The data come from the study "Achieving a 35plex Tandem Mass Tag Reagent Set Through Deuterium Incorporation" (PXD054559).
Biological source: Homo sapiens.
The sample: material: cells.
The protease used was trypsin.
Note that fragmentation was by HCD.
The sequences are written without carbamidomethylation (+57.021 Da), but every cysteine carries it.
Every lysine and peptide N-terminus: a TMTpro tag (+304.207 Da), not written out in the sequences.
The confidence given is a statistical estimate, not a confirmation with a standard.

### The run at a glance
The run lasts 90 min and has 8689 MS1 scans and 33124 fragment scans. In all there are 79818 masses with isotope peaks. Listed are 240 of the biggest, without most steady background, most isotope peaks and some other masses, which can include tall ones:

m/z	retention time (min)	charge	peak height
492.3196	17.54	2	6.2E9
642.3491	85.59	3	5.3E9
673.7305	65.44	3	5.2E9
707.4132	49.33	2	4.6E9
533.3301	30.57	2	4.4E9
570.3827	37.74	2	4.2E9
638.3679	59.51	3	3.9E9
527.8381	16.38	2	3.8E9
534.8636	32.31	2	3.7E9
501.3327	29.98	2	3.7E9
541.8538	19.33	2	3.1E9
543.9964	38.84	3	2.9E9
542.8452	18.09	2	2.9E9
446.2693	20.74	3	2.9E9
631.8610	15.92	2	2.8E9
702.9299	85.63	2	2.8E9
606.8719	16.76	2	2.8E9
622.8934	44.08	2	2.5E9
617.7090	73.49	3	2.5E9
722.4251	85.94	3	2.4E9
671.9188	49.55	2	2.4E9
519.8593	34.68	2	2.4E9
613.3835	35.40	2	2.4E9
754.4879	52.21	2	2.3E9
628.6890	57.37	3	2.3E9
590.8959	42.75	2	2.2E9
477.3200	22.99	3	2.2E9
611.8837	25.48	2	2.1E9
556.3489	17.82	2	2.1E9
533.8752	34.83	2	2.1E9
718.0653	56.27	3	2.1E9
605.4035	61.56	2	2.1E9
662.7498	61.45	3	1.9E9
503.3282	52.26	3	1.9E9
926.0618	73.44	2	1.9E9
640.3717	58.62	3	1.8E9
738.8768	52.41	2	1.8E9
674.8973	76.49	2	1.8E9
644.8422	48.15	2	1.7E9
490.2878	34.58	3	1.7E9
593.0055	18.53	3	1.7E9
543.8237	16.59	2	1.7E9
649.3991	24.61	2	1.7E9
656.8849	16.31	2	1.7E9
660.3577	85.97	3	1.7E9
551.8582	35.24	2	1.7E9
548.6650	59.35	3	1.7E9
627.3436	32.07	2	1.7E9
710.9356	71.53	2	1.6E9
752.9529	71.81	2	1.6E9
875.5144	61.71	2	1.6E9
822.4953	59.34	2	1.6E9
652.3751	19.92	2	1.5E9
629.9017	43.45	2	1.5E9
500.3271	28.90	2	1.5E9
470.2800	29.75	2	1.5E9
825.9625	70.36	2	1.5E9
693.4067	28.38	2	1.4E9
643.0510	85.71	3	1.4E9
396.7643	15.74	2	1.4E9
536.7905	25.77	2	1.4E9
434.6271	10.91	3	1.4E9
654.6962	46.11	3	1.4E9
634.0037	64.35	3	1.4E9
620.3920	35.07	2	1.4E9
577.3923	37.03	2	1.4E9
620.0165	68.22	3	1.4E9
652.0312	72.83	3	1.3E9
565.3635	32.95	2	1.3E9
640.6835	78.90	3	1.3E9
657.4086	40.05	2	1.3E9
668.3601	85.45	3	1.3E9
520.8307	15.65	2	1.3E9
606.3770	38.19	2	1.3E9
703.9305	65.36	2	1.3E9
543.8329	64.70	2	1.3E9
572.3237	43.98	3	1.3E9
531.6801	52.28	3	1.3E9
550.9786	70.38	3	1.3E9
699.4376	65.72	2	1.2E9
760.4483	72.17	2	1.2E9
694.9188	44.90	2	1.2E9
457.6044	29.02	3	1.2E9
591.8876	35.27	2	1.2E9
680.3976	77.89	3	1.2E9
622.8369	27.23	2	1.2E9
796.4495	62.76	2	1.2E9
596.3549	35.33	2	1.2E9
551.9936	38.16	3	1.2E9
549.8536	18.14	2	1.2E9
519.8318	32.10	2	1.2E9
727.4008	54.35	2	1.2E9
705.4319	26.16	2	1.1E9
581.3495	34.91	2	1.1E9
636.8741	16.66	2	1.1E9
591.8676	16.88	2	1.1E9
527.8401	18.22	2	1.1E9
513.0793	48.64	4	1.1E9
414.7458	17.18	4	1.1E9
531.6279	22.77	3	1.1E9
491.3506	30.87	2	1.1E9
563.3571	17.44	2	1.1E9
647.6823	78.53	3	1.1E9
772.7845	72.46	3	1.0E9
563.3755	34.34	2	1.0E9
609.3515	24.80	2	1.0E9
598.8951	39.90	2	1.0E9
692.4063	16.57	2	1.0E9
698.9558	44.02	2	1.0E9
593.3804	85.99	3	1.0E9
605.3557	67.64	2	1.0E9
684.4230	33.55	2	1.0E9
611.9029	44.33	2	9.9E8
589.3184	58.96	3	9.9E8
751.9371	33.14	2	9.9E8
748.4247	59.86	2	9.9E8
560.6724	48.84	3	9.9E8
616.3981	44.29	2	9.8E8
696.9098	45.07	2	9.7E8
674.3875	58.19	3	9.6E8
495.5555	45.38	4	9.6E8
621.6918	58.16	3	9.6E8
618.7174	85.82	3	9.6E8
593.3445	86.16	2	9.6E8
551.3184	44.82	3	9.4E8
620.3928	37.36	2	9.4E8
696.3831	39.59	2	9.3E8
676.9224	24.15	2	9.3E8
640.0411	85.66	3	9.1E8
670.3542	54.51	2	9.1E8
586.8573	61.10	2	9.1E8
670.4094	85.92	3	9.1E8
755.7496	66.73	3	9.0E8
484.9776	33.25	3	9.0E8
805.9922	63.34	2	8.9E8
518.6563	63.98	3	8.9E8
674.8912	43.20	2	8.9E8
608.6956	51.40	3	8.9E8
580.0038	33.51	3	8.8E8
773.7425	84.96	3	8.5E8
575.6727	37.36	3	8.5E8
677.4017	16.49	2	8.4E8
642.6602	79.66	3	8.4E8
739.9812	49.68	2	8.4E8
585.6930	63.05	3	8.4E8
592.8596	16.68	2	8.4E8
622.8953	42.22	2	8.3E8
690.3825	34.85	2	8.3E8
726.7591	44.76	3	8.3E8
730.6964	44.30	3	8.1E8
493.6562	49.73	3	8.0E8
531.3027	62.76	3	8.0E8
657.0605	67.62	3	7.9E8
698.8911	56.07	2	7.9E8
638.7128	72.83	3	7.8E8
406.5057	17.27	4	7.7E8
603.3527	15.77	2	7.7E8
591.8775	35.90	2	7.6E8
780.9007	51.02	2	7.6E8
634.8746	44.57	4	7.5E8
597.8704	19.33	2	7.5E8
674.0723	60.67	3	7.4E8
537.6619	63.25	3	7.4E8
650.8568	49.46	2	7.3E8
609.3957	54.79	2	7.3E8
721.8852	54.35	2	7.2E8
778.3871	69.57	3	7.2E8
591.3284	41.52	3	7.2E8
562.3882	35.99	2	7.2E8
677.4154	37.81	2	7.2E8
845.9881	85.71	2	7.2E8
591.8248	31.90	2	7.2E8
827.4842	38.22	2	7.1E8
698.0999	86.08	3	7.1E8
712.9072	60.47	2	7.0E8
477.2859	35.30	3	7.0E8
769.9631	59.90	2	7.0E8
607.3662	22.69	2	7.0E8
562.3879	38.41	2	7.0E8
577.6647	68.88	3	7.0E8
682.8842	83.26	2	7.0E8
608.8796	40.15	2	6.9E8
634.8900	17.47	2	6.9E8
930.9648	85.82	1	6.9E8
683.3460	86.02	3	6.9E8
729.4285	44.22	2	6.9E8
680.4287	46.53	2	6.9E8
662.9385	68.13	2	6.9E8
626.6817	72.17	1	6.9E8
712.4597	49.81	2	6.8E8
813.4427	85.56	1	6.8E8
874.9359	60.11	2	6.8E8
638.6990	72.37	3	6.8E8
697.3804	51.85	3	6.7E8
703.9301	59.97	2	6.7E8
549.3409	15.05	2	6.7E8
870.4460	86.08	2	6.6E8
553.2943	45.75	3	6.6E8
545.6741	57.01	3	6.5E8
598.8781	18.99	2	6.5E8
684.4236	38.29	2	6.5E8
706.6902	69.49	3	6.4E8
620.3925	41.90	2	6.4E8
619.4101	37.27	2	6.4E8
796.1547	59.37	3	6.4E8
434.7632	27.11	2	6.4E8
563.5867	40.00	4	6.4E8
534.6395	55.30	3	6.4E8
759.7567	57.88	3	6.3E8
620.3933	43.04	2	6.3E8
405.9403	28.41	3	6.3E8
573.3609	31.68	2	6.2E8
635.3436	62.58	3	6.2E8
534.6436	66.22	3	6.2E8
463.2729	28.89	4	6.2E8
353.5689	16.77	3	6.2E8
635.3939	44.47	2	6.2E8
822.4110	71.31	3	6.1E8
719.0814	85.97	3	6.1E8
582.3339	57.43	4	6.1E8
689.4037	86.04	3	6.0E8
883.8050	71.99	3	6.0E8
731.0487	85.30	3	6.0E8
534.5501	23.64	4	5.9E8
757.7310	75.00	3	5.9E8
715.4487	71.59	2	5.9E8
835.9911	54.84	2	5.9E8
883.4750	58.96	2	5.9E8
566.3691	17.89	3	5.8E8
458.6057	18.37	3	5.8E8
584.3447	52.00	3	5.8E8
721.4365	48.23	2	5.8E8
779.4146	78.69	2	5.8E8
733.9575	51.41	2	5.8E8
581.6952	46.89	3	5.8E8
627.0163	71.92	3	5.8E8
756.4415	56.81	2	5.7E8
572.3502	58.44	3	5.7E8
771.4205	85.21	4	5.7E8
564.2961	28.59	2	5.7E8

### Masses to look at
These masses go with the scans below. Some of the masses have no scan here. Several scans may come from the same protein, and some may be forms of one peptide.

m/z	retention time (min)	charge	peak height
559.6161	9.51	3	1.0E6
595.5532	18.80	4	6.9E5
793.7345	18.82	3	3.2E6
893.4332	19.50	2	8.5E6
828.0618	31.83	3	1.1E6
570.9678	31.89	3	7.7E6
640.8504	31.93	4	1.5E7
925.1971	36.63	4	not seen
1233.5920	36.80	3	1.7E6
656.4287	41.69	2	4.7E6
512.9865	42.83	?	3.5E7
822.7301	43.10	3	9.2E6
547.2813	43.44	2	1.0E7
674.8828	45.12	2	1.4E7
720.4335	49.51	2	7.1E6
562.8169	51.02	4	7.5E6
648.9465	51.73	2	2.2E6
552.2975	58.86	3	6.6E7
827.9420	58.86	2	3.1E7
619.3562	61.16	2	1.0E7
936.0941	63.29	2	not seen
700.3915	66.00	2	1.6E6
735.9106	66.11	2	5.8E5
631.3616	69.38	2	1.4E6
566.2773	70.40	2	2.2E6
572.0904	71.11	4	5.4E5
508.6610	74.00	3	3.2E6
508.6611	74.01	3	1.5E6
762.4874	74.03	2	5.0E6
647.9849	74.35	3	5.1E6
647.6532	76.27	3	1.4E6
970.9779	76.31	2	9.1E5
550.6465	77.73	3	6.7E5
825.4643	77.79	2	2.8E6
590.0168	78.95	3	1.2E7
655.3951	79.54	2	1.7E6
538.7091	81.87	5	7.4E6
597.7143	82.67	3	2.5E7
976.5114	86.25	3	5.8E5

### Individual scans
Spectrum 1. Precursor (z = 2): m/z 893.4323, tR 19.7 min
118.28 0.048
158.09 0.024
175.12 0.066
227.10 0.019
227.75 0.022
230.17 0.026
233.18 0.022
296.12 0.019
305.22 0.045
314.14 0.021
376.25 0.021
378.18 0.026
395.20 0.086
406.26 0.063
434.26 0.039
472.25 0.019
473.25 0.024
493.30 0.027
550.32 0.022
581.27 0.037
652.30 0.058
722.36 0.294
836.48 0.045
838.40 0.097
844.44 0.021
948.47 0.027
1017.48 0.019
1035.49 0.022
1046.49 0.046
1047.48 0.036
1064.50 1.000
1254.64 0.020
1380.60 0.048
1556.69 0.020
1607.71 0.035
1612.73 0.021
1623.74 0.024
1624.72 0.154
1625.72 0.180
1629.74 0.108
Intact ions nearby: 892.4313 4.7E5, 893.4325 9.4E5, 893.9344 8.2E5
Interpretation: TSGGDPESVAGEYGR (confidence 99%)
From: Eukaryotic translation initiation factor 3 subunit L (EIF3L, Q9Y262)
Marked peaks:
- 158.09: y1-NH3
- 175.12: y1
- 227.10: internal-PE
- 296.12: internal-PES-H2O
- 305.22: tag ion
- 314.14: internal-PES
- 378.18: y3-NH3
- 395.20: y3
- 406.26: b1
- 493.30: b2
- 550.32: b3
- 581.27: y5
- 652.30: y6
- 722.36: b5
- 838.40: y8
- 948.47: b7
- 1017.48: b8-H2O
- 1035.49: b8
- 1046.49: y10-H2O
- 1047.48: y10-NH3
- 1064.50: y10
- 1380.60: y14

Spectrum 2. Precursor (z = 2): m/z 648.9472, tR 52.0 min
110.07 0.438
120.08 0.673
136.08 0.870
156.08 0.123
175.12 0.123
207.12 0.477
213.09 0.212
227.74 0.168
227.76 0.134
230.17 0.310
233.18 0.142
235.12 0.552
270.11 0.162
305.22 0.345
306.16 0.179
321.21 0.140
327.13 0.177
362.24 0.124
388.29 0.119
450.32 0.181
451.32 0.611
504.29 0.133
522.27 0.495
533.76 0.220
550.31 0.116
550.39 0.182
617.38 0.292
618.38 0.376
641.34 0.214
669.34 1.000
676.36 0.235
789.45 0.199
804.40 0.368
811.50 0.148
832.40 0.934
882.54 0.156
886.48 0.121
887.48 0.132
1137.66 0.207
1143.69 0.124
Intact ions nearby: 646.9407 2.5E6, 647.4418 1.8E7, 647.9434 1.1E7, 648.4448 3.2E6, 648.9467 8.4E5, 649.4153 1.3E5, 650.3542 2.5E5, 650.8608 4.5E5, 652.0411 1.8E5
Interpretation: no reliable match

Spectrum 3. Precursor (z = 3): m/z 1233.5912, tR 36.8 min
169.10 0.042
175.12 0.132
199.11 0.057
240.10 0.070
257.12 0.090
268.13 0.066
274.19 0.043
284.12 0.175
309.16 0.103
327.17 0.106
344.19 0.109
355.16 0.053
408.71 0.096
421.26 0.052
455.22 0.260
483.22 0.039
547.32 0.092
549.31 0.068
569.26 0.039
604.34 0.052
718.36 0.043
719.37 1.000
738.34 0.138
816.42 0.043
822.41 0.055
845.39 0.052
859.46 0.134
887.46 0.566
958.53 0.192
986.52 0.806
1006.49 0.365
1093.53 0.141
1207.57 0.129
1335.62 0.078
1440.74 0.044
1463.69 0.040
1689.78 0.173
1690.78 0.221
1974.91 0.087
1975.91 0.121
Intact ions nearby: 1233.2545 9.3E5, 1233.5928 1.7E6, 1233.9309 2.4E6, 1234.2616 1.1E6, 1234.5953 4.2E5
Interpretation: GGQGDPAVPTQQPADPSTPEQQNSPSGSEQFVR selected as M+1 (confidence 80%)
From: Zinc finger protein 185 (ZNF185, O15231), if the peptide is right
Marked peaks:
- 169.10: internal-PA
- 175.12: y1
- 199.11: internal-PT
- 257.12: internal-QQ
- 274.19: y2
- 284.12: internal-DPA
- 309.16: internal-PTQ-H2O
- 327.17: internal-PTQ
- 355.16: internal-PEQ
- 421.26: y3
- 455.22: y8^2+
- 483.22: internal-PEQQ
- 547.32: b3
- 549.31: y4
- 569.26: internal-PADPST
- 604.34: b4
- 719.37: b5
- 816.42: b6
- 822.41: y7
- 845.39: y15^2+
- 859.46: a7
- 887.46: b7
- 958.53: a8
- 986.52: b8
- 1006.49: y9
- 1093.53: y10
- 1207.57: y11
- 1335.62: y12
- 1440.74: b12
- 1463.69: y13
- 1689.78: y15
- 1690.78: y15 isotope
- 1974.91: y18
- 1975.91: y18 isotope

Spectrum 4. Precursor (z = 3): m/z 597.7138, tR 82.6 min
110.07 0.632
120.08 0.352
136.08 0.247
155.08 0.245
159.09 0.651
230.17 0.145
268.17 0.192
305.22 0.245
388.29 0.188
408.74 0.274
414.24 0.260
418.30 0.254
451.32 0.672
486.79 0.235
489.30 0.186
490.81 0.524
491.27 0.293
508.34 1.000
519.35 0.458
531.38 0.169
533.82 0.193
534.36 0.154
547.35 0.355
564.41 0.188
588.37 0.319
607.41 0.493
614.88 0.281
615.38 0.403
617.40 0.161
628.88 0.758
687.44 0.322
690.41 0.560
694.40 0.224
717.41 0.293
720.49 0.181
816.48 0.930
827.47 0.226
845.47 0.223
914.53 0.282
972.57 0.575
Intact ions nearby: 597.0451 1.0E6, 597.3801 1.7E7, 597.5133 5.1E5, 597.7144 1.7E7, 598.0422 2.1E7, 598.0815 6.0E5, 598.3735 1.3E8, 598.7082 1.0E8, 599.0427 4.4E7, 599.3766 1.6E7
Interpretation: ITPAEVGVLVGK (confidence 99%)
From: Profilin-1 (PFN1, P07737)
Marked peaks:
- 305.22: tag ion
- 418.30: b1
- 451.32: y1
- 508.34: y2
- 519.35: b2
- 588.37: y9^2+
- 607.41: y3
- 687.44: b4
- 720.49: y4
- 816.48: b5
- 972.57: b7

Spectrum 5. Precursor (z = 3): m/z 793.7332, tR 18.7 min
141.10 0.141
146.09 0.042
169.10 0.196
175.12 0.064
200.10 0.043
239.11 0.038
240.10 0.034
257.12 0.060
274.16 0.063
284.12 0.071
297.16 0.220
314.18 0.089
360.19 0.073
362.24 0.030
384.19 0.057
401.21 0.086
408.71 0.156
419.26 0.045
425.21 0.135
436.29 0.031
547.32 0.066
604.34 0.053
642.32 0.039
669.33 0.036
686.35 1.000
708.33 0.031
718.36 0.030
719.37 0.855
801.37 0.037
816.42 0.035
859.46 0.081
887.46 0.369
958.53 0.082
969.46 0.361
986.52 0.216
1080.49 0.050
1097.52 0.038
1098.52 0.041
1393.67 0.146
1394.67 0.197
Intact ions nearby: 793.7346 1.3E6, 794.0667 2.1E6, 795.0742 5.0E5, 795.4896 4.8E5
Interpretation: GGQGDPAVPAQQPADPSTPER (confidence 99%)
From: Zinc finger protein 185 (ZNF185, O15231)
Marked peaks:
- 141.10: internal-PA-CO
- 169.10: internal-PA
- 175.12: y1
- 200.10: internal-AQ
- 257.12: internal-QQ
- 284.12: internal-DPA
- 297.16: internal-PAQ
- 362.24: b1
- 384.19: y3-NH3
- 401.21: y3
- 419.26: b2
- 425.21: internal-PAQQ
- 547.32: b3
- 604.34: b4
- 669.33: y6-NH3
- 686.35: y6
- 719.37: b5
- 801.37: y7
- 816.42: b6
- 859.46: a7
- 887.46: b7
- 958.53: a8
- 969.46: y9
- 986.52: b8
- 1080.49: y10-NH3
- 1097.52: y10
- 1098.52: y10 isotope
- 1393.67: y13
- 1394.67: y13 isotope

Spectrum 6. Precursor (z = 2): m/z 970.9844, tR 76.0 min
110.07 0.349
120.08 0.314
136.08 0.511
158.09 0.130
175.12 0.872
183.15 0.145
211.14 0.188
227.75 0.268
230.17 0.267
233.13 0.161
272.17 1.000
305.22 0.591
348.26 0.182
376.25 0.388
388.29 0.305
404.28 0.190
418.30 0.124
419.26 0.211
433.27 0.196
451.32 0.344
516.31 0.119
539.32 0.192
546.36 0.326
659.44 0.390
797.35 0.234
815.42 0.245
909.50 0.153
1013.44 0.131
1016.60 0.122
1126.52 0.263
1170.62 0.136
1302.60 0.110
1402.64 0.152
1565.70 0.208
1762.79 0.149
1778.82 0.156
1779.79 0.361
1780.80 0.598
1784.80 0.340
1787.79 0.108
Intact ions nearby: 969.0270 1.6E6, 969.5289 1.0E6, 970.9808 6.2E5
Interpretation: AYFELSEYMQAER (confidence 90%)
From: Cell division cycle protein 27 homolog (CDC27, P30260)
Marked peaks:
- 120.08: F immonium
- 136.08: Y immonium
- 158.09: y1-NH3
- 175.12: y1
- 305.22: tag ion
- 348.26: a1
- 376.25: b1
- 539.32: b2
- 797.35: y6
- 815.42: b4
- 1013.44: y8
- 1126.52: y9
- 1402.64: y11
- 1565.70: y12

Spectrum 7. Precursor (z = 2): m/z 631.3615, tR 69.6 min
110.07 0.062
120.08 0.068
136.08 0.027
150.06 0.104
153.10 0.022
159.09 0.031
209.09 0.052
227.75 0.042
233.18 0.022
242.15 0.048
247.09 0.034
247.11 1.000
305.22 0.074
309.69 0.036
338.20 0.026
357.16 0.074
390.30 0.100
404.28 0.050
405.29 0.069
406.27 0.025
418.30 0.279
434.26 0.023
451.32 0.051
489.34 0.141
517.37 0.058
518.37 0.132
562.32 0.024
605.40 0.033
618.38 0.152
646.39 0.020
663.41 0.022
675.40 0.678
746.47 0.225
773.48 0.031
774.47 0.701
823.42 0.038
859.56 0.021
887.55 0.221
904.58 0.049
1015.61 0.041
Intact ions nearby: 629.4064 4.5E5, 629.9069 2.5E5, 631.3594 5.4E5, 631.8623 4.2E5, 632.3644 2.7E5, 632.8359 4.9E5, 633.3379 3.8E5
Interpretation: IAEGVLQPM (confidence 99%)
From: Unconventional myosin-Vb (MYO5B, Q9ULV0)
Marked peaks:
- 150.06: y1
- 242.15: internal-LQ
- 247.11: y2
- 305.22: tag ion
- 357.16: y3-H2O
- 390.30: a1
- 418.30: b1
- 489.34: b2
- 618.38: b3
- 675.40: b4
- 746.47: a5
- 774.47: b5
- 859.56: a6
- 887.55: b6
- 1015.61: b7

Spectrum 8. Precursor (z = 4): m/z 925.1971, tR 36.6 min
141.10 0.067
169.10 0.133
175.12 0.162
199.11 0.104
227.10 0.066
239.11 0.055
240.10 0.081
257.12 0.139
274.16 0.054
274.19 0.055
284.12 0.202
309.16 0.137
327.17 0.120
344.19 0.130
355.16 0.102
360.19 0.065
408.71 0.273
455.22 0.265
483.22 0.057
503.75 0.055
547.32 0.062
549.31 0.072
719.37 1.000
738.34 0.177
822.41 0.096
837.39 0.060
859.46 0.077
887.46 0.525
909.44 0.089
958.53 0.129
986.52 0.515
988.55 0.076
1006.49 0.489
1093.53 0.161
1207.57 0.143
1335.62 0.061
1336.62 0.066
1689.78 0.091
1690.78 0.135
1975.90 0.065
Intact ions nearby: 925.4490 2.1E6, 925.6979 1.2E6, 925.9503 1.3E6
Interpretation: GGQGDPAVPTQQPADPSTPEQQNSPSGSEQFVR (confidence 90%)
From: Zinc finger protein 185 (ZNF185, O15231)
Marked peaks:
- 141.10: internal-PA-CO
- 169.10: internal-PA
- 175.12: y1
- 199.11: internal-PT
- 227.10: internal-PE
- 257.12: internal-QQ
- 274.19: y2
- 284.12: internal-DPA
- 309.16: internal-PTQ-H2O
- 327.17: internal-PTQ
- 355.16: internal-PEQ
- 455.22: y8^2+
- 483.22: internal-PEQQ
- 503.75: y9^2+
- 547.32: b3
- 549.31: y4
- 719.37: b5
- 822.41: y7
- 859.46: a7
- 887.46: b7
- 909.44: y8
- 958.53: a8
- 986.52: b8
- 1006.49: y9
- 1093.53: y10
- 1207.57: y11
- 1335.62: y12
- 1336.62: y12 isotope
- 1689.78: y15
- 1690.78: y15 isotope

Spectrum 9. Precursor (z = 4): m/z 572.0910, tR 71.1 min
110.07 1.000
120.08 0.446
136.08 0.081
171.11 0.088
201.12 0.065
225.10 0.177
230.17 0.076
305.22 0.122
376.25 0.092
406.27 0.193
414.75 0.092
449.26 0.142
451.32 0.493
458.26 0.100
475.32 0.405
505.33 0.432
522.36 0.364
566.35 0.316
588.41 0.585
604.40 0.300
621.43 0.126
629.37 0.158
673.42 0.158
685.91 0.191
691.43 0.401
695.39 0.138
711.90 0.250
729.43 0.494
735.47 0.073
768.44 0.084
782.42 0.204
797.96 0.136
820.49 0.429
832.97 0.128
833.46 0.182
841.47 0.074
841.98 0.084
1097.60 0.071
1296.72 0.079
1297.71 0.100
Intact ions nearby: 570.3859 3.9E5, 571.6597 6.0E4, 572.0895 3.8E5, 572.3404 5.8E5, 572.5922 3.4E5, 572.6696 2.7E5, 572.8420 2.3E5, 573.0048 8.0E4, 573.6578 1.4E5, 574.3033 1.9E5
Interpretation: unassigned

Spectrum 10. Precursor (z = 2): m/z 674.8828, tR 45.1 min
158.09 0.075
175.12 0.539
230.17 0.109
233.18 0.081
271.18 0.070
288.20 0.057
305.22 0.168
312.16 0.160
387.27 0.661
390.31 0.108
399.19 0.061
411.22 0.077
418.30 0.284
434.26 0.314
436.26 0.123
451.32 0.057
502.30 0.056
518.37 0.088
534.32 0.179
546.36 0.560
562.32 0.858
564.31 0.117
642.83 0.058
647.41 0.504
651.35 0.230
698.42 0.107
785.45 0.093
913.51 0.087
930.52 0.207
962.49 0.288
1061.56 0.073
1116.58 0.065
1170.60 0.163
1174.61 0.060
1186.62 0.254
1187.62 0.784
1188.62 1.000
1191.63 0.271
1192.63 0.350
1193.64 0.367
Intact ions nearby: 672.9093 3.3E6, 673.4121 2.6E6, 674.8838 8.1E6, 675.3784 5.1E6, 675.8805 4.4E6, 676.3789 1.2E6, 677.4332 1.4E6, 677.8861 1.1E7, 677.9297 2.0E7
Interpretation: MQSPVDVIR (confidence 99%)
From: Polypeptide N-acetylgalactosaminyltransferase 12 (GALNT12, Q8IXK2)
Marked peaks:
- 158.09: y1-NH3
- 175.12: y1
- 271.18: y2-NH3
- 288.20: y2
- 305.22: tag ion
- 312.16: internal-PVD
- 387.27: y3
- 399.19: internal-SPVD
- 411.22: internal-PVDV
- 436.26: b1
- 502.30: y4
- 564.31: b2
- 651.35: b3
- 698.42: y6
- 785.45: y7
- 913.51: y8
- 962.49: b6
- 1061.56: b7

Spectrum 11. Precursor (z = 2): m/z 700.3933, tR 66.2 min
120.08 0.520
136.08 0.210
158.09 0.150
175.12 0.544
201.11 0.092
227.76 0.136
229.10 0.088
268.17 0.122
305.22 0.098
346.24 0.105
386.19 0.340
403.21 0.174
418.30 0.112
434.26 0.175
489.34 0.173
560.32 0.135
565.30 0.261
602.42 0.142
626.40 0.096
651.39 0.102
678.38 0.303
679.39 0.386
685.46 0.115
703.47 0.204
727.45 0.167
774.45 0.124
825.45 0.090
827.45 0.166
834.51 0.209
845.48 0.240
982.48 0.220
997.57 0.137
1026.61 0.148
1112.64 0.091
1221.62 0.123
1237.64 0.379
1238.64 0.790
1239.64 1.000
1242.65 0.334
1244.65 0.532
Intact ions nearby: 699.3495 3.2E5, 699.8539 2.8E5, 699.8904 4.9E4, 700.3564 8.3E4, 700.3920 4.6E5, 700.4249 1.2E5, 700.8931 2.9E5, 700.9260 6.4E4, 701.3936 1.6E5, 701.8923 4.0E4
Interpretation: IALTMYPMR (confidence 99%)
From: Eukaryotic translation initiation factor 3 subunit L (EIF3L, Q9Y262)
Marked peaks:
- 136.08: Y immonium
- 158.09: y1-NH3
- 175.12: y1
- 305.22: tag ion
- 386.19: y3-NH3
- 403.21: y3
- 418.30: b1
- 489.34: b2
- 602.42: b3
- 685.46: b4-H2O
- 703.47: b4
- 834.51: b5
- 982.48: y8
- 997.57: b6

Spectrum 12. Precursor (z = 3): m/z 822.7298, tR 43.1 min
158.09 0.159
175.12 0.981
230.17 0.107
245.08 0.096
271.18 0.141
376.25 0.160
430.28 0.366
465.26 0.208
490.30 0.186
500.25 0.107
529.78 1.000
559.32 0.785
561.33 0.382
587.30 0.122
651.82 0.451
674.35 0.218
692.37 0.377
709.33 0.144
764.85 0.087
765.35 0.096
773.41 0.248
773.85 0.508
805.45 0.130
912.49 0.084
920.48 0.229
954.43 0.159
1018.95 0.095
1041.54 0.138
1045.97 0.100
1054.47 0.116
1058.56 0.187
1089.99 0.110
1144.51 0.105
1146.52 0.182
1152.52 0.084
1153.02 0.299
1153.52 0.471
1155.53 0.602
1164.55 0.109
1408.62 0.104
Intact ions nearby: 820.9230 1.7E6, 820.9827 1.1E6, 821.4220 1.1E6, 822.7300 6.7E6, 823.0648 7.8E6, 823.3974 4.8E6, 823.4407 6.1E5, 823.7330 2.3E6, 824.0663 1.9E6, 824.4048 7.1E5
Interpretation: ANAMLDEDEDERVDEAALR (confidence 99%)
From: Ubiquitin-associated domain-containing protein 1 (UBAC1, Q9BSL1)
Marked peaks:
- 158.09: y1-NH3
- 175.12: y1
- 245.08: internal-DE
- 271.18: y2-NH3
- 376.25: b1
- 430.28: y4
- 465.26: y8^2+
- 490.30: b2
- 500.25: internal-DERV
- 529.78: y9^2+
- 559.32: y5
- 561.33: b3
- 587.30: y10^2+
- 651.82: y11^2+
- 674.35: y6
- 692.37: b4
- 709.33: y12^2+
- 764.85: y13-H2O^2+
- 765.35: y13-H2O^2+ isotope
- 773.41: y7
- 773.85: y13^2+
- 805.45: b5
- 912.49: y8-NH3
- 920.48: b6
- 954.43: b14^2+
- 1018.95: b15^2+
- 1041.54: y9-NH3
- 1045.97: y18^2+
- 1054.47: b16^2+
- 1058.56: y9
- 1089.99: b17^2+
- 1164.55: b8
- 1408.62: b10

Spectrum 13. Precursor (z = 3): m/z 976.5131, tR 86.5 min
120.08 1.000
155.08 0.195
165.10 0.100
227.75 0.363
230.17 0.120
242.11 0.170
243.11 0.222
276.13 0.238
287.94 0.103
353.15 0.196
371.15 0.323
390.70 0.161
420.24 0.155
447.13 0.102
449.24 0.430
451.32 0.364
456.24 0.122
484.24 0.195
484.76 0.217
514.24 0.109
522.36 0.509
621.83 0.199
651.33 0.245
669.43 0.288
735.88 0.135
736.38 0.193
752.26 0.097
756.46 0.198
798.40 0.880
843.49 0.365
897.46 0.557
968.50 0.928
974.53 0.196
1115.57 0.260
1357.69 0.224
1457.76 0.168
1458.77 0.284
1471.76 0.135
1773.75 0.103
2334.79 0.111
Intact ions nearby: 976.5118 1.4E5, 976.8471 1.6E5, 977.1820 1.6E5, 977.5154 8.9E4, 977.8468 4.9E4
Interpretation: DSGSFVAFQNIPGSELMSSFAK (confidence 99%)
From: Lamina-associated polypeptide 2, isoform alpha (TMPO, P42166)
Marked peaks:
- 120.08: F immonium
- 155.08: internal-PG
- 242.11: internal-PGS
- 243.11: internal-QN
- 276.13: internal-FQ
- 371.15: internal-PGSE
- 420.24: b1
- 451.32: y1
- 484.24: internal-PGSEL
- 522.36: y2
- 651.33: b4
- 669.43: y3
- 756.46: y4
- 798.40: b5
- 843.49: y5
- 897.46: b6
- 968.50: b7
- 974.53: y6
- 1115.57: b8
- 1357.69: b10
- 1457.76: y11
- 1458.77: y11 isotope

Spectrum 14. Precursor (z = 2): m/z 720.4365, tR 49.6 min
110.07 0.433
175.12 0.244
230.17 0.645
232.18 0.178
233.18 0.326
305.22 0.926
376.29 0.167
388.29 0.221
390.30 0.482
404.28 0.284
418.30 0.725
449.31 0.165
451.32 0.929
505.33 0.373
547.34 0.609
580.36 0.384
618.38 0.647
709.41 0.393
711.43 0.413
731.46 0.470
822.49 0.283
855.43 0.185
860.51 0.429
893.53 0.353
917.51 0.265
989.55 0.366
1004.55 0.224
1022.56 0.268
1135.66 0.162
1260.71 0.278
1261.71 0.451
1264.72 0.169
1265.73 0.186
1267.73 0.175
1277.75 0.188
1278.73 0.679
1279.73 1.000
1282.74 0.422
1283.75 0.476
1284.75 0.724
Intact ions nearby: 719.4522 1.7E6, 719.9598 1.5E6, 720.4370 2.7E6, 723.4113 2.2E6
Interpretation: LEALEEK (confidence 90%); LEAIEEK (confidence 5%)
These differ only by I and L, which have the same mass.
From: Histidine--tRNA ligase, cytoplasmic (HARS1, P12081) (or a close relative)
Marked peaks (top candidate):
- 305.22: tag ion
- 390.30: a1
- 418.30: b1
- 451.32: y1
- 547.34: b2
- 580.36: y2
- 618.38: b3
- 709.41: y3
- 711.43: precursor-H2O^2+
- 731.46: b4
- 822.49: y4
- 860.51: b5
- 893.53: y5
- 989.55: b6
- 1004.55: y6-H2O
- 1022.56: y6

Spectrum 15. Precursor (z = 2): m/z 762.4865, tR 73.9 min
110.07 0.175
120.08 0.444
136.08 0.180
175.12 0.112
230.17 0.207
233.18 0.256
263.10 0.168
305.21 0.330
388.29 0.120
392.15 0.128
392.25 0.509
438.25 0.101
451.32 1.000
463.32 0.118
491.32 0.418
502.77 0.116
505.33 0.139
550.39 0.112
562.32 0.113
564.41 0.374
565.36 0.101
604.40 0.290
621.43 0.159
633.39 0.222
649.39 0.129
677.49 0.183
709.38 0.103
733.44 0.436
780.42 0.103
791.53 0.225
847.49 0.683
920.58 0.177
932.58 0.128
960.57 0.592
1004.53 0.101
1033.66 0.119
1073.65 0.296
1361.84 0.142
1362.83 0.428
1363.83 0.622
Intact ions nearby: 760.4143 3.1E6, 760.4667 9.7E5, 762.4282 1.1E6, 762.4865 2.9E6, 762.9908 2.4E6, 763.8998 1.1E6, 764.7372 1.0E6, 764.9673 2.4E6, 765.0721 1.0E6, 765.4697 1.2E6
Interpretation: SVLENLIK (confidence 99%)
From: Unconventional myosin-Vb (MYO5B, Q9ULV0)
Marked peaks:
- 305.21: tag ion
- 392.25: b1
- 451.32: y1
- 463.32: a2
- 491.32: b2
- 564.41: y2
- 604.40: b3
- 677.49: y3
- 733.44: b4
- 791.53: y4
- 847.49: b5
- 920.58: y5
- 932.58: a6
- 960.57: b6
- 1033.66: y6
- 1073.65: b7

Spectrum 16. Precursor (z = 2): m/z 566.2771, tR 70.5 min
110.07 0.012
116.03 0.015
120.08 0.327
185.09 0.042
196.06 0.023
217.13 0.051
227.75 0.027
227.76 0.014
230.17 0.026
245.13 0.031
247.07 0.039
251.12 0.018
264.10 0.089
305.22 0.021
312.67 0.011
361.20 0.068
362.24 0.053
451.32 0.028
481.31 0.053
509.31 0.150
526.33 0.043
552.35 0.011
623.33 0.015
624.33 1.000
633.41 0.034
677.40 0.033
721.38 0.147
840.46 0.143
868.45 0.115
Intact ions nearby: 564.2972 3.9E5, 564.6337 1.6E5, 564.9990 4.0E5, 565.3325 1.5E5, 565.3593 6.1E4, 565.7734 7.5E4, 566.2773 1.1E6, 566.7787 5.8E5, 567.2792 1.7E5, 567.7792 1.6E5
Interpretation: GFDPFMN (confidence 98%)
From: Putative small nuclear ribonucleoprotein G-like protein 15 (SNRPGP15, A8MWD9) (or a close relative)
Marked peaks:
- 116.03: y1-NH3
- 120.08: F immonium
- 217.13: internal-PF-CO
- 245.13: internal-PF
- 247.07: y2-NH3
- 264.10: y2
- 305.22: tag ion
- 362.24: b1
- 481.31: a2
- 509.31: b2
- 624.33: b3
- 721.38: b4
- 840.46: a5
- 868.45: b5

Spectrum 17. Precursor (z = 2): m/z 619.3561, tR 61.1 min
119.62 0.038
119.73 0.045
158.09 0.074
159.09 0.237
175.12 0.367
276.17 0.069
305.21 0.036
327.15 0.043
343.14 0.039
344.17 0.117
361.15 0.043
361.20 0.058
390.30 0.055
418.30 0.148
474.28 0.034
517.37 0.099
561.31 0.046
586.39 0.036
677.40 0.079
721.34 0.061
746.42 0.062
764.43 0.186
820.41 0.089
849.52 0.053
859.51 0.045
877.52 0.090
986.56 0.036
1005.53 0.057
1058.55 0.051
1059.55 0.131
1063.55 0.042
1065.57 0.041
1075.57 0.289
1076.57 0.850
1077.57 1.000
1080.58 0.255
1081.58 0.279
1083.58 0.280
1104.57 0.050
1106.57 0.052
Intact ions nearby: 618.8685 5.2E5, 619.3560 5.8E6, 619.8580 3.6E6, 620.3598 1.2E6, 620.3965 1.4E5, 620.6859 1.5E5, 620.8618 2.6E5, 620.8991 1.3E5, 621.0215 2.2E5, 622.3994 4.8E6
Interpretation: LVCSLWR (confidence 99%)
From: F-box only protein 6 (FBXO6, Q9NRD1) (or a close relative)
Marked peaks:
- 158.09: y1-NH3
- 159.09: W immonium
- 175.12: y1
- 305.21: tag ion
- 343.14: internal-CSL-H2O
- 344.17: y2-NH3
- 361.15: internal-CSL
- 361.20: y2
- 390.30: a1
- 418.30: b1
- 474.28: y3
- 517.37: b2
- 561.31: y4
- 677.40: b3
- 721.34: y5
- 746.42: b4-H2O
- 764.43: b4
- 820.41: y6
- 849.52: a5
- 859.51: b5-H2O
- 877.52: b5

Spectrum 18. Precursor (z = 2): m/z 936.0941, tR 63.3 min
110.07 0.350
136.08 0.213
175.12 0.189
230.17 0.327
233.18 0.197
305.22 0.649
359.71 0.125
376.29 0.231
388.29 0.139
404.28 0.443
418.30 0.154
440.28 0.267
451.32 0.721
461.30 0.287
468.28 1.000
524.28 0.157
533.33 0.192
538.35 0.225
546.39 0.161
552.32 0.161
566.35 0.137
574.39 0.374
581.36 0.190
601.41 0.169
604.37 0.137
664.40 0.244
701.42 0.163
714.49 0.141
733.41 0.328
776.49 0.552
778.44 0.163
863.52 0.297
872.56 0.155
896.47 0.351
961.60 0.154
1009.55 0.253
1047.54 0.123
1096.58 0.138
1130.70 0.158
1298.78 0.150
Interpretation: VGLPAPAPVINSK (confidence 90%)
From: Histone-lysine N-methyltransferase KMT5B (KMT5B, Q4FZB7)
Marked peaks:
- 305.22: tag ion
- 376.29: a1
- 404.28: b1
- 451.32: y1
- 461.30: b2
- 538.35: y2
- 546.39: a3
- 574.39: b3
- 961.60: y6

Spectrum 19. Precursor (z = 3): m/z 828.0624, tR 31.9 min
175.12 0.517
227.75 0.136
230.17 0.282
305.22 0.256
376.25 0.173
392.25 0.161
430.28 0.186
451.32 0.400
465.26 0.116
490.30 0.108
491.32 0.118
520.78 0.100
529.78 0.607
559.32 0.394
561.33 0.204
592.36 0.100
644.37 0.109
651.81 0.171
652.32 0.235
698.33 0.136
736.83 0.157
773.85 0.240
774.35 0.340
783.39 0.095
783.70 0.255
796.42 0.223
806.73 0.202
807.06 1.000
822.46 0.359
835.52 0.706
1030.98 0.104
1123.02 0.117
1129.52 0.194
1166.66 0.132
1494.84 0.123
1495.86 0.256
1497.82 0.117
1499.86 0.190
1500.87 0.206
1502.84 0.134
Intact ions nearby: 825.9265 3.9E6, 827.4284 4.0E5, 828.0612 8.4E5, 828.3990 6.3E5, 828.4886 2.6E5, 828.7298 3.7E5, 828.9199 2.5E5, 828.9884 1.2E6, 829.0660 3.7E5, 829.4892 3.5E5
Against scan 12, the neutral mass is about 16.00 Da heavier. Shared peaks include scan 12's b3, y1, y4, y5, y8^2+, y9^2+, y11^2+ and y13^2+.
Interpretation: ANAM(ox)LDEDEDERVDEAALR (confidence 99%)
From: Ubiquitin-associated domain-containing protein 1 (UBAC1, Q9BSL1)
Marked peaks:
- 175.12: y1
- 305.22: tag ion
- 376.25: b1
- 430.28: y4
- 465.26: y8^2+
- 490.30: b2
- 520.78: y9-H2O^2+
- 529.78: y9^2+
- 559.32: y5
- 561.33: b3
- 644.37: b4-CH4SO
- 651.81: y11^2+
- 652.32: y11^2+ isotope
- 773.85: y13^2+
- 774.35: y13^2+ isotope
- 806.73: precursor-CH4SO^3+

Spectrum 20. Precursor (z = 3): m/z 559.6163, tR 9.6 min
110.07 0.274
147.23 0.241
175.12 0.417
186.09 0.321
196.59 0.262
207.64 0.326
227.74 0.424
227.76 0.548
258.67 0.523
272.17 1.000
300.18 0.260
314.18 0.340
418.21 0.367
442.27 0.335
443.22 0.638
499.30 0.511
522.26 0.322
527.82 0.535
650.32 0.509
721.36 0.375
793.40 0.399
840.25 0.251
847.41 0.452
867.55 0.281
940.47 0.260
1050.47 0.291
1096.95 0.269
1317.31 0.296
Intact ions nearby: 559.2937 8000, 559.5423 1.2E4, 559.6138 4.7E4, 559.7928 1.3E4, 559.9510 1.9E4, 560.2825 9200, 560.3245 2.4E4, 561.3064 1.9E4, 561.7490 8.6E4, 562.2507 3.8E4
Interpretation: HGQEEAAQSPYR (confidence 98%)
From: F-box only protein 6 (FBXO6, Q9NRD1)
Marked peaks:
- 110.07: H immonium
- 175.12: y1
- 314.18: b3^2+
- 418.21: y3-NH3
- 442.27: b1
- 443.22: b5^2+
- 499.30: b2
- 522.26: y4
- 650.32: y5
- 721.36: y6
- 1050.47: y9

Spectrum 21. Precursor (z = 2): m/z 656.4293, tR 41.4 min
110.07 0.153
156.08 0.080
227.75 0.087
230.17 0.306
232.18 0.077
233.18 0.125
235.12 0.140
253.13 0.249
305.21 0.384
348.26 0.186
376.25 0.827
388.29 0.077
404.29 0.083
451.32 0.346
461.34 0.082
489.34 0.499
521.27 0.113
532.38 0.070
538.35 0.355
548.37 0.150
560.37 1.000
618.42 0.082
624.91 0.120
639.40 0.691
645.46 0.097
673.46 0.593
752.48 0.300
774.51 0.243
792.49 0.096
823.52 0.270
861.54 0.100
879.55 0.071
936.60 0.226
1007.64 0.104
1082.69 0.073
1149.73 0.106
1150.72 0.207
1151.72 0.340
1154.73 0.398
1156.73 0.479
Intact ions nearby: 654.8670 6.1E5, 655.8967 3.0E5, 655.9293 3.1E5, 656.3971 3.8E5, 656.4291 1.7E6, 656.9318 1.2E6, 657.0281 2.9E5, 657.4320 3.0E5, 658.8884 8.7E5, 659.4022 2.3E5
Interpretation: ALAITSK (confidence 99%)
From: RNA polymerase-associated protein RTF1 homolog (RTF1, Q92541)
Marked peaks:
- 305.21: tag ion
- 348.26: a1
- 376.25: b1
- 451.32: y1
- 461.34: a2
- 489.34: b2
- 532.38: a3
- 538.35: y2
- 560.37: b3
- 639.40: y3
- 645.46: a4
- 673.46: b4
- 752.48: y4
- 774.51: b5
- 823.52: y5
- 861.54: b6
- 936.60: y6

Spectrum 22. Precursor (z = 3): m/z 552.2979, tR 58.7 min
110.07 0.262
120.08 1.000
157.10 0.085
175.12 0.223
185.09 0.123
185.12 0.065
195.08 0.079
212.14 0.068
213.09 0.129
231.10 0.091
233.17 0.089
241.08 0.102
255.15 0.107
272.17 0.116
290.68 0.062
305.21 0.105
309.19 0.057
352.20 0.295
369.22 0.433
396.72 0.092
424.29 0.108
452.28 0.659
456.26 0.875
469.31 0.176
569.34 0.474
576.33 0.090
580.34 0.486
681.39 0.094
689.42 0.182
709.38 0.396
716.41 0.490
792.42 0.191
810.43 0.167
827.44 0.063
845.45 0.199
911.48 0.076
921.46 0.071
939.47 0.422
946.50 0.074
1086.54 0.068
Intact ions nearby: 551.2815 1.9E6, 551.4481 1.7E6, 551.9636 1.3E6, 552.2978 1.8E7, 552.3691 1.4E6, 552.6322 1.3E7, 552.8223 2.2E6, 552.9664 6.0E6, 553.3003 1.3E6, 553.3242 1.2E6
Interpretation: FQETEFLSPPR (confidence 99%)
From: Lamina-associated polypeptide 2, isoform alpha (TMPO, P42166)
Marked peaks:
- 120.08: F immonium
- 157.10: internal-SP-CO
- 175.12: y1
- 185.09: internal-SP
- 185.12: y3^2+
- 213.09: internal-ET-H2O
- 231.10: internal-ET
- 255.15: y2-NH3
- 272.17: y2
- 305.21: tag ion
- 352.20: y3-NH3
- 369.22: y3
- 424.29: a1
- 452.28: b1
- 456.26: y4
- 569.34: y5
- 580.34: b2
- 681.39: a3
- 709.38: b3
- 716.41: y6
- 792.42: b4-H2O
- 810.43: b4
- 827.44: y7-H2O
- 845.45: y7
- 911.48: a5
- 921.46: b5-H2O
- 939.47: b5
- 946.50: y8
- 1086.54: b6

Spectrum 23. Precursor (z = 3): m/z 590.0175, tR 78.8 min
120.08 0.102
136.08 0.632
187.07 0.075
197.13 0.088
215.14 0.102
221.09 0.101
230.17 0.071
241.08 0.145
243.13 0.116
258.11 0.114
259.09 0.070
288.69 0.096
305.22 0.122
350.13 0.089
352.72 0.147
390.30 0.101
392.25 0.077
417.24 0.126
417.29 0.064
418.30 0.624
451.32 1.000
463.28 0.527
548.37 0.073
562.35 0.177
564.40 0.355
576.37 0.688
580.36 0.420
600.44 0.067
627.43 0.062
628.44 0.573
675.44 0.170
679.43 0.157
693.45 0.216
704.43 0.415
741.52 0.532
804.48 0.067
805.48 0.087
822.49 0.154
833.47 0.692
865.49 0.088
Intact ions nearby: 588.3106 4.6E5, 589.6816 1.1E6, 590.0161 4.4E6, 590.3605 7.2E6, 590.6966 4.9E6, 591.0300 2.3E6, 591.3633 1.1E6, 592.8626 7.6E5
Interpretation: SALQELEELK (confidence 99%)
From: Cell division cycle protein 27 homolog (CDC27, P30260)
Marked peaks:
- 215.14: internal-EL-CO
- 241.08: internal-EE-H2O
- 243.13: internal-EL
- 258.11: internal-QE
- 259.09: internal-EE
- 305.22: tag ion
- 392.25: b1
- 451.32: y1
- 463.28: b2
- 548.37: a3
- 564.40: y2
- 576.37: b3
- 675.44: y3-H2O
- 693.45: y3
- 704.43: b4
- 804.48: y4-H2O
- 805.48: a5
- 822.49: y4
- 833.47: b5

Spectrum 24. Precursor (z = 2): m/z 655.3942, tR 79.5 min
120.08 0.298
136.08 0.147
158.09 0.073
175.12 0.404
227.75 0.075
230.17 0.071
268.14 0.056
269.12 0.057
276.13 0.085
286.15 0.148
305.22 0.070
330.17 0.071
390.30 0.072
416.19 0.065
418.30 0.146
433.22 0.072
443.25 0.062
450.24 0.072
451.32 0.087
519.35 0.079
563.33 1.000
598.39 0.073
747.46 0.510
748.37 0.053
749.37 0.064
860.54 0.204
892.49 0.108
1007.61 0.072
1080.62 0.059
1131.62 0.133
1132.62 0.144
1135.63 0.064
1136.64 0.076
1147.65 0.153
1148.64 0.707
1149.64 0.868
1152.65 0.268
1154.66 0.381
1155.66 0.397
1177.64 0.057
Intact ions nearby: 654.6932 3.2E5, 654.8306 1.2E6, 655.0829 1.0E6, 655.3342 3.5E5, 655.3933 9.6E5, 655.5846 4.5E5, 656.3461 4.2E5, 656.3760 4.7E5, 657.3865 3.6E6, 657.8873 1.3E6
Interpretation: LTLDLFQR (confidence 99%)
From: Protein TANC1 (TANC1, Q9C0D5)
Marked peaks:
- 120.08: F immonium
- 158.09: y1-NH3
- 175.12: y1
- 276.13: internal-FQ
- 286.15: y2-NH3
- 305.22: tag ion
- 330.17: internal-TLD
- 390.30: a1
- 418.30: b1
- 433.22: y3-NH3
- 443.25: internal-TLDL
- 450.24: y3
- 519.35: b2
- 563.33: y4
- 747.46: b4
- 860.54: b5
- 892.49: y7
- 1007.61: b6

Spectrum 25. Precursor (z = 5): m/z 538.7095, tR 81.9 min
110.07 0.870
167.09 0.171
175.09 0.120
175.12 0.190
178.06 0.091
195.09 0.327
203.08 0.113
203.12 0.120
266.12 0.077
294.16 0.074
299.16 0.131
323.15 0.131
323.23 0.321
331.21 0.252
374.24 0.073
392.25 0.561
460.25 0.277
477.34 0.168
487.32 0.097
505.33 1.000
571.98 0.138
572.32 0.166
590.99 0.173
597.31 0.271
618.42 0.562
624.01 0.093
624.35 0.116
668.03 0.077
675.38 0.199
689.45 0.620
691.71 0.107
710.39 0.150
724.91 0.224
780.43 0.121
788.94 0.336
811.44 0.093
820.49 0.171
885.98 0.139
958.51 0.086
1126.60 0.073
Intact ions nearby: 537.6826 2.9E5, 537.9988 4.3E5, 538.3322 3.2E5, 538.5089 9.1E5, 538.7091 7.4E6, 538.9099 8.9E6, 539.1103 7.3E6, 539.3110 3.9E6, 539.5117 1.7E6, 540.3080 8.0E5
Interpretation: no reliable match

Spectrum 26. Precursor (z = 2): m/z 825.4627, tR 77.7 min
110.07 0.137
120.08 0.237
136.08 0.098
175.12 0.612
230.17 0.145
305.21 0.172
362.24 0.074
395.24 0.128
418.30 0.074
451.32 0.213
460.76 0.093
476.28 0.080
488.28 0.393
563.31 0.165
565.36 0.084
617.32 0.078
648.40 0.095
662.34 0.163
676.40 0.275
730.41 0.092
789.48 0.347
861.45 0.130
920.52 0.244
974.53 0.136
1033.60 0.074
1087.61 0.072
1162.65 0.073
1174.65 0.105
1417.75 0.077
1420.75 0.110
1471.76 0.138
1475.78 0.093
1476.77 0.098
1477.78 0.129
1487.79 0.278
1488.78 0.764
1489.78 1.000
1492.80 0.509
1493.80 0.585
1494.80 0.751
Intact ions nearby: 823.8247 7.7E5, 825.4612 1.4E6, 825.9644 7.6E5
Interpretation: GNSIIMLEALER (confidence 99%)
From: Putative small nuclear ribonucleoprotein G-like protein 15 (SNRPGP15, A8MWD9) (or a close relative)
Marked peaks:
- 175.12: y1
- 305.21: tag ion
- 362.24: b1
- 476.28: b2
- 488.28: y4
- 563.31: b3
- 617.32: y5
- 648.40: a4
- 676.40: b4
- 730.41: y6
- 789.48: b5
- 861.45: y7
- 920.52: b6
- 974.53: y8
- 1033.60: b7
- 1087.61: y9
- 1162.65: b8
- 1174.65: y10

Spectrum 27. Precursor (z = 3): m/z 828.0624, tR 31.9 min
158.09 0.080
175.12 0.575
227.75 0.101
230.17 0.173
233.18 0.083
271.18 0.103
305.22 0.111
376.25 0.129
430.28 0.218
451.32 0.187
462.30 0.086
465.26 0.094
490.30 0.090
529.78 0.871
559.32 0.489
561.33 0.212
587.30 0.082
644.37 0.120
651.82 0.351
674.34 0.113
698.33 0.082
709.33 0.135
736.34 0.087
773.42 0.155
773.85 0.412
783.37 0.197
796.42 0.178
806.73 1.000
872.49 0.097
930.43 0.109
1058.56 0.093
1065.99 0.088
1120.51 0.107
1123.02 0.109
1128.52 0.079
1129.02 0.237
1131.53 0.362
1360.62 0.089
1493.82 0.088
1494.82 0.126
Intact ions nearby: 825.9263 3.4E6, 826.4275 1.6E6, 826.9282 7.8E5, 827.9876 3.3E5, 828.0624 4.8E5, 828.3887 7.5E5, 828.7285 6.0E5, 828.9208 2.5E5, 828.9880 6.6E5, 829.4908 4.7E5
Same precursor as scan 19 and at about the same time. Recurring here: scan 19's b3, y1, y4, y5, y8^2+, y9^2+, y11^2+ and y13^2+.
Interpretation: ANAM(ox)LDEDEDERVDEAALR (confidence 99%)
From: Ubiquitin-associated domain-containing protein 1 (UBAC1, Q9BSL1)
Marked peaks:
- 158.09: y1-NH3
- 175.12: y1
- 271.18: y2-NH3
- 305.22: tag ion
- 376.25: b1
- 430.28: y4
- 462.30: a2
- 465.26: y8^2+
- 490.30: b2
- 529.78: y9^2+
- 559.32: y5
- 561.33: b3
- 587.30: y10^2+
- 644.37: b4-CH4SO
- 651.82: y11^2+
- 674.34: y6
- 709.33: y12^2+
- 773.42: y7
- 773.85: y13^2+
- 806.73: precursor-CH4SO^3+
- 1058.56: y9
- 1360.62: b10-CH4SO

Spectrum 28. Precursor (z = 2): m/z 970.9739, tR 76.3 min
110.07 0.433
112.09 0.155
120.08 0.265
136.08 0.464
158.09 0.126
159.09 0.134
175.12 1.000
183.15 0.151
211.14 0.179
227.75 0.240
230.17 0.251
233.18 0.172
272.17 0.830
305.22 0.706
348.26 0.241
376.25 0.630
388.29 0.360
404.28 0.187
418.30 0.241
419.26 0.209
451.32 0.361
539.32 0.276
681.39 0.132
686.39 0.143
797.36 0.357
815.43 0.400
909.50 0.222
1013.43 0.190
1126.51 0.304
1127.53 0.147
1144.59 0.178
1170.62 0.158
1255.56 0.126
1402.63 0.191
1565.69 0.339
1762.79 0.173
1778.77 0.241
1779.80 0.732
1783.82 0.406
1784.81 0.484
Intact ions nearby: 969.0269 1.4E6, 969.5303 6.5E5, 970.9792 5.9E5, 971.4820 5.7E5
Same precursor as scan 6 and at about the same time. Shared peaks include scan 6's b2, b4, y1, y6, y8, y9, y11 and y12.
Interpretation: AYFELSEYMQAER (confidence 99%)
From: Cell division cycle protein 27 homolog (CDC27, P30260)
Marked peaks:
- 112.09: R-NH3 immonium
- 120.08: F immonium
- 136.08: Y immonium
- 158.09: y1-NH3
- 175.12: y1
- 305.22: tag ion
- 348.26: a1
- 376.25: b1
- 539.32: b2
- 686.39: b3
- 797.36: y6
- 815.43: b4
- 1013.43: y8
- 1126.51: y9
- 1144.59: b7
- 1255.56: y10
- 1402.63: y11
- 1565.69: y12

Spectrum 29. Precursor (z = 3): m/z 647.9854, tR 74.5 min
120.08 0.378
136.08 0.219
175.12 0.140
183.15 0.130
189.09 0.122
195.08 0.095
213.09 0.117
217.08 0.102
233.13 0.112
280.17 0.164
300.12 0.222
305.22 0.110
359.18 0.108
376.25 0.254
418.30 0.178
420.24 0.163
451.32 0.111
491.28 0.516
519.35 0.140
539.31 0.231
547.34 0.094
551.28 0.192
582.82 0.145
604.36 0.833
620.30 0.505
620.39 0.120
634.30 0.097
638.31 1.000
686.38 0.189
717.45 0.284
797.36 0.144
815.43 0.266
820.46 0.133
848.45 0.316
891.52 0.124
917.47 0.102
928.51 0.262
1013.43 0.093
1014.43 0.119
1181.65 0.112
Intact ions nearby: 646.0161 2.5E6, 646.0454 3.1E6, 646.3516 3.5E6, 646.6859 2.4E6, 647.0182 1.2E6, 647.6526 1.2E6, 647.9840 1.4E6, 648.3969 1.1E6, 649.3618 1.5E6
Interpretation: AYFELSEYMQAER selected as M+1 (confidence 99%)
From: Cell division cycle protein 27 homolog (CDC27, P30260)
Marked peaks:
- 120.08: F immonium
- 136.08: Y immonium
- 175.12: y1
- 305.22: tag ion
- 376.25: b1
- 539.31: b2
- 634.30: y5
- 686.38: b3
- 797.36: y6
- 815.43: b4
- 928.51: b5
- 1013.43: y8
- 1014.43: y8 isotope

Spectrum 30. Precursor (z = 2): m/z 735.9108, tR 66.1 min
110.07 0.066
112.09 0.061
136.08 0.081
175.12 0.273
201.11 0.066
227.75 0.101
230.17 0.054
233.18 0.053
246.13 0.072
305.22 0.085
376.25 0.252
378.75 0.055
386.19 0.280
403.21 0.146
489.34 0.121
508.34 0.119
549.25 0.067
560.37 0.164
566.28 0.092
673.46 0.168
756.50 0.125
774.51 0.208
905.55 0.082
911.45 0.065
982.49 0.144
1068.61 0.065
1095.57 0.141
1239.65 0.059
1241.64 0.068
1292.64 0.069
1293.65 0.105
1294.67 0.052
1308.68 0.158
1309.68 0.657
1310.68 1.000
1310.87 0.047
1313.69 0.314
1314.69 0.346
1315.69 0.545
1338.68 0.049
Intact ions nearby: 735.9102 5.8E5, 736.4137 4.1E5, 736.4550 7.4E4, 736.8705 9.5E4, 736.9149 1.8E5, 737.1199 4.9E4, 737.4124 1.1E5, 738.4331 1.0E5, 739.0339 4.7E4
Against scan 11, this peptide measures about 71.04 Da heavier. Recurring here: scan 11's y1, y3 and y8. Shifted by that mass: that scan's b1 to 489.34 (b2 here), b2 to 560.37 (b3 here), b3 to 673.46 (b4 here), b4 to 774.51 (b5 here), b5 to 905.55 (b6 here).
Interpretation: AIALTMYPMR (confidence 99%)
From: Eukaryotic translation initiation factor 3 subunit L (EIF3L, Q9Y262)
Marked peaks:
- 112.09: R-NH3 immonium
- 136.08: Y immonium
- 175.12: y1
- 305.22: tag ion
- 376.25: b1
- 386.19: y3-NH3
- 403.21: y3
- 489.34: b2
- 549.25: y4-NH3
- 560.37: b3
- 566.28: y4
- 673.46: b4
- 756.50: b5-H2O
- 774.51: b5
- 905.55: b6
- 911.45: y7
- 982.49: y8
- 1068.61: b7
- 1095.57: y9

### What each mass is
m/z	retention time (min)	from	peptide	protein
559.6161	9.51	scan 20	HGQEEAAQSPYR	FBXO6
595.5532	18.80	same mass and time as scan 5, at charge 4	GGQGDPAVPAQQPADPSTPER	ZNF185
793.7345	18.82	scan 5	GGQGDPAVPAQQPADPSTPER	ZNF185
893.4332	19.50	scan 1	TSGGDPESVAGEYGR	EIF3L
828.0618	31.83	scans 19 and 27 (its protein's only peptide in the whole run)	ANAM(ox)LDEDEDERVDEAALR	UBAC1 (rests on one peptide)
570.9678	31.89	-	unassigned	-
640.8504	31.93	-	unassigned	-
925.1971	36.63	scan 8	GGQGDPAVPTQQPADPSTPEQQNSPSGSEQFVR	ZNF185
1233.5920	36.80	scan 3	GGQGDPAVPTQQPADPSTPEQQNSPSGSEQFVR selected as M+1 (uncertain)	ZNF185, if the peptide is right
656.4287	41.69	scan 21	ALAITSK	RTF1
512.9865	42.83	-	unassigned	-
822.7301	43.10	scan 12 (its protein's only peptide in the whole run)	ANAMLDEDEDERVDEAALR	UBAC1 (rests on one peptide)
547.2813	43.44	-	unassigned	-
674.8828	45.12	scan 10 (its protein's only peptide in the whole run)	MQSPVDVIR	GALNT12 (rests on one peptide)
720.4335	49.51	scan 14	LEALEEK	HARS1 (or a close relative)
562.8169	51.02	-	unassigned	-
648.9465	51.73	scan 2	unassigned	-
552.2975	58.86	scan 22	FQETEFLSPPR	TMPO
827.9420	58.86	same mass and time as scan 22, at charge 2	FQETEFLSPPR	TMPO
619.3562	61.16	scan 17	LVCSLWR	FBXO6 (or a close relative)
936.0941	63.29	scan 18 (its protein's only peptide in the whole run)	VGLPAPAPVINSK	KMT5B (rests on one peptide)
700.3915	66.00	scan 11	IALTMYPMR	EIF3L
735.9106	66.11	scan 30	AIALTMYPMR	EIF3L
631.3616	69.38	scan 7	IAEGVLQPM	MYO5B
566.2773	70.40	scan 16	GFDPFMN	SNRPGP15 (or a close relative)
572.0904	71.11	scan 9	unassigned	-
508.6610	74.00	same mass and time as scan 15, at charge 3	SVLENLIK	MYO5B
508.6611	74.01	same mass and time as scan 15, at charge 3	SVLENLIK	MYO5B
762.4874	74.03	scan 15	SVLENLIK	MYO5B
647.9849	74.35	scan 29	AYFELSEYMQAER selected as M+1	CDC27
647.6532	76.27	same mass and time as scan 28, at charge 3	AYFELSEYMQAER	CDC27
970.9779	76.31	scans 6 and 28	AYFELSEYMQAER	CDC27
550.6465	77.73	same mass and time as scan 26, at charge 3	GNSIIMLEALER	SNRPGP15 (or a close relative)
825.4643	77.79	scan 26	GNSIIMLEALER	SNRPGP15 (or a close relative)
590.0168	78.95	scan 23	SALQELEELK	CDC27
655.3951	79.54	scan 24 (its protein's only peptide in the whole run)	LTLDLFQR	TANC1 (rests on one peptide)
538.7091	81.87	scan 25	unassigned	-
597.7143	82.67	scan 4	ITPAEVGVLVGK	PFN1
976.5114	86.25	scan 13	DSGSFVAFQNIPGSELMSSFAK	TMPO

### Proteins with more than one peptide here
- Scans 1, 11 and 30: 3 peptides of Eukaryotic translation initiation factor 3 subunit L (EIF3L, Q9Y262). These scans cover residues 248-262 and 372-381 of its 564 residues.
- Scans 5 and 8: 2 peptides of Zinc finger protein 185 (ZNF185, O15231). These scans cover residues 430-450 and 496-528 of its 689 residues. Scan 3 may belong here too.
- Scans 6, 23, 28 and 29: 2 peptides of Cell division cycle protein 27 homolog (CDC27, P30260). These scans cover residues 508-520 and 721-730 of its 824 residues.
- Scans 7 and 15: 2 peptides of Unconventional myosin-Vb (MYO5B, Q9ULV0). These scans cover residues 727-734 and 1608-1616 of its 1848 residues.
- Scans 13 and 22: 2 peptides of Lamina-associated polypeptide 2, isoform alpha (TMPO, P42166). These scans cover residues 417-427 and 441-462 of its 694 residues.
- Scans 16 and 26: 2 peptides of Putative small nuclear ribonucleoprotein G-like protein 15 (SNRPGP15, A8MWD9). These scans cover residues 33-39 and 64-75 of its 76 residues. Each could also come from a close relative.
- Scans 17 and 20: 2 peptides of F-box only protein 6 (FBXO6, Q9NRD1). These scans cover residues 39-45 and 276-287 of its 293 residues. 1 of the peptides could also come from a close relative.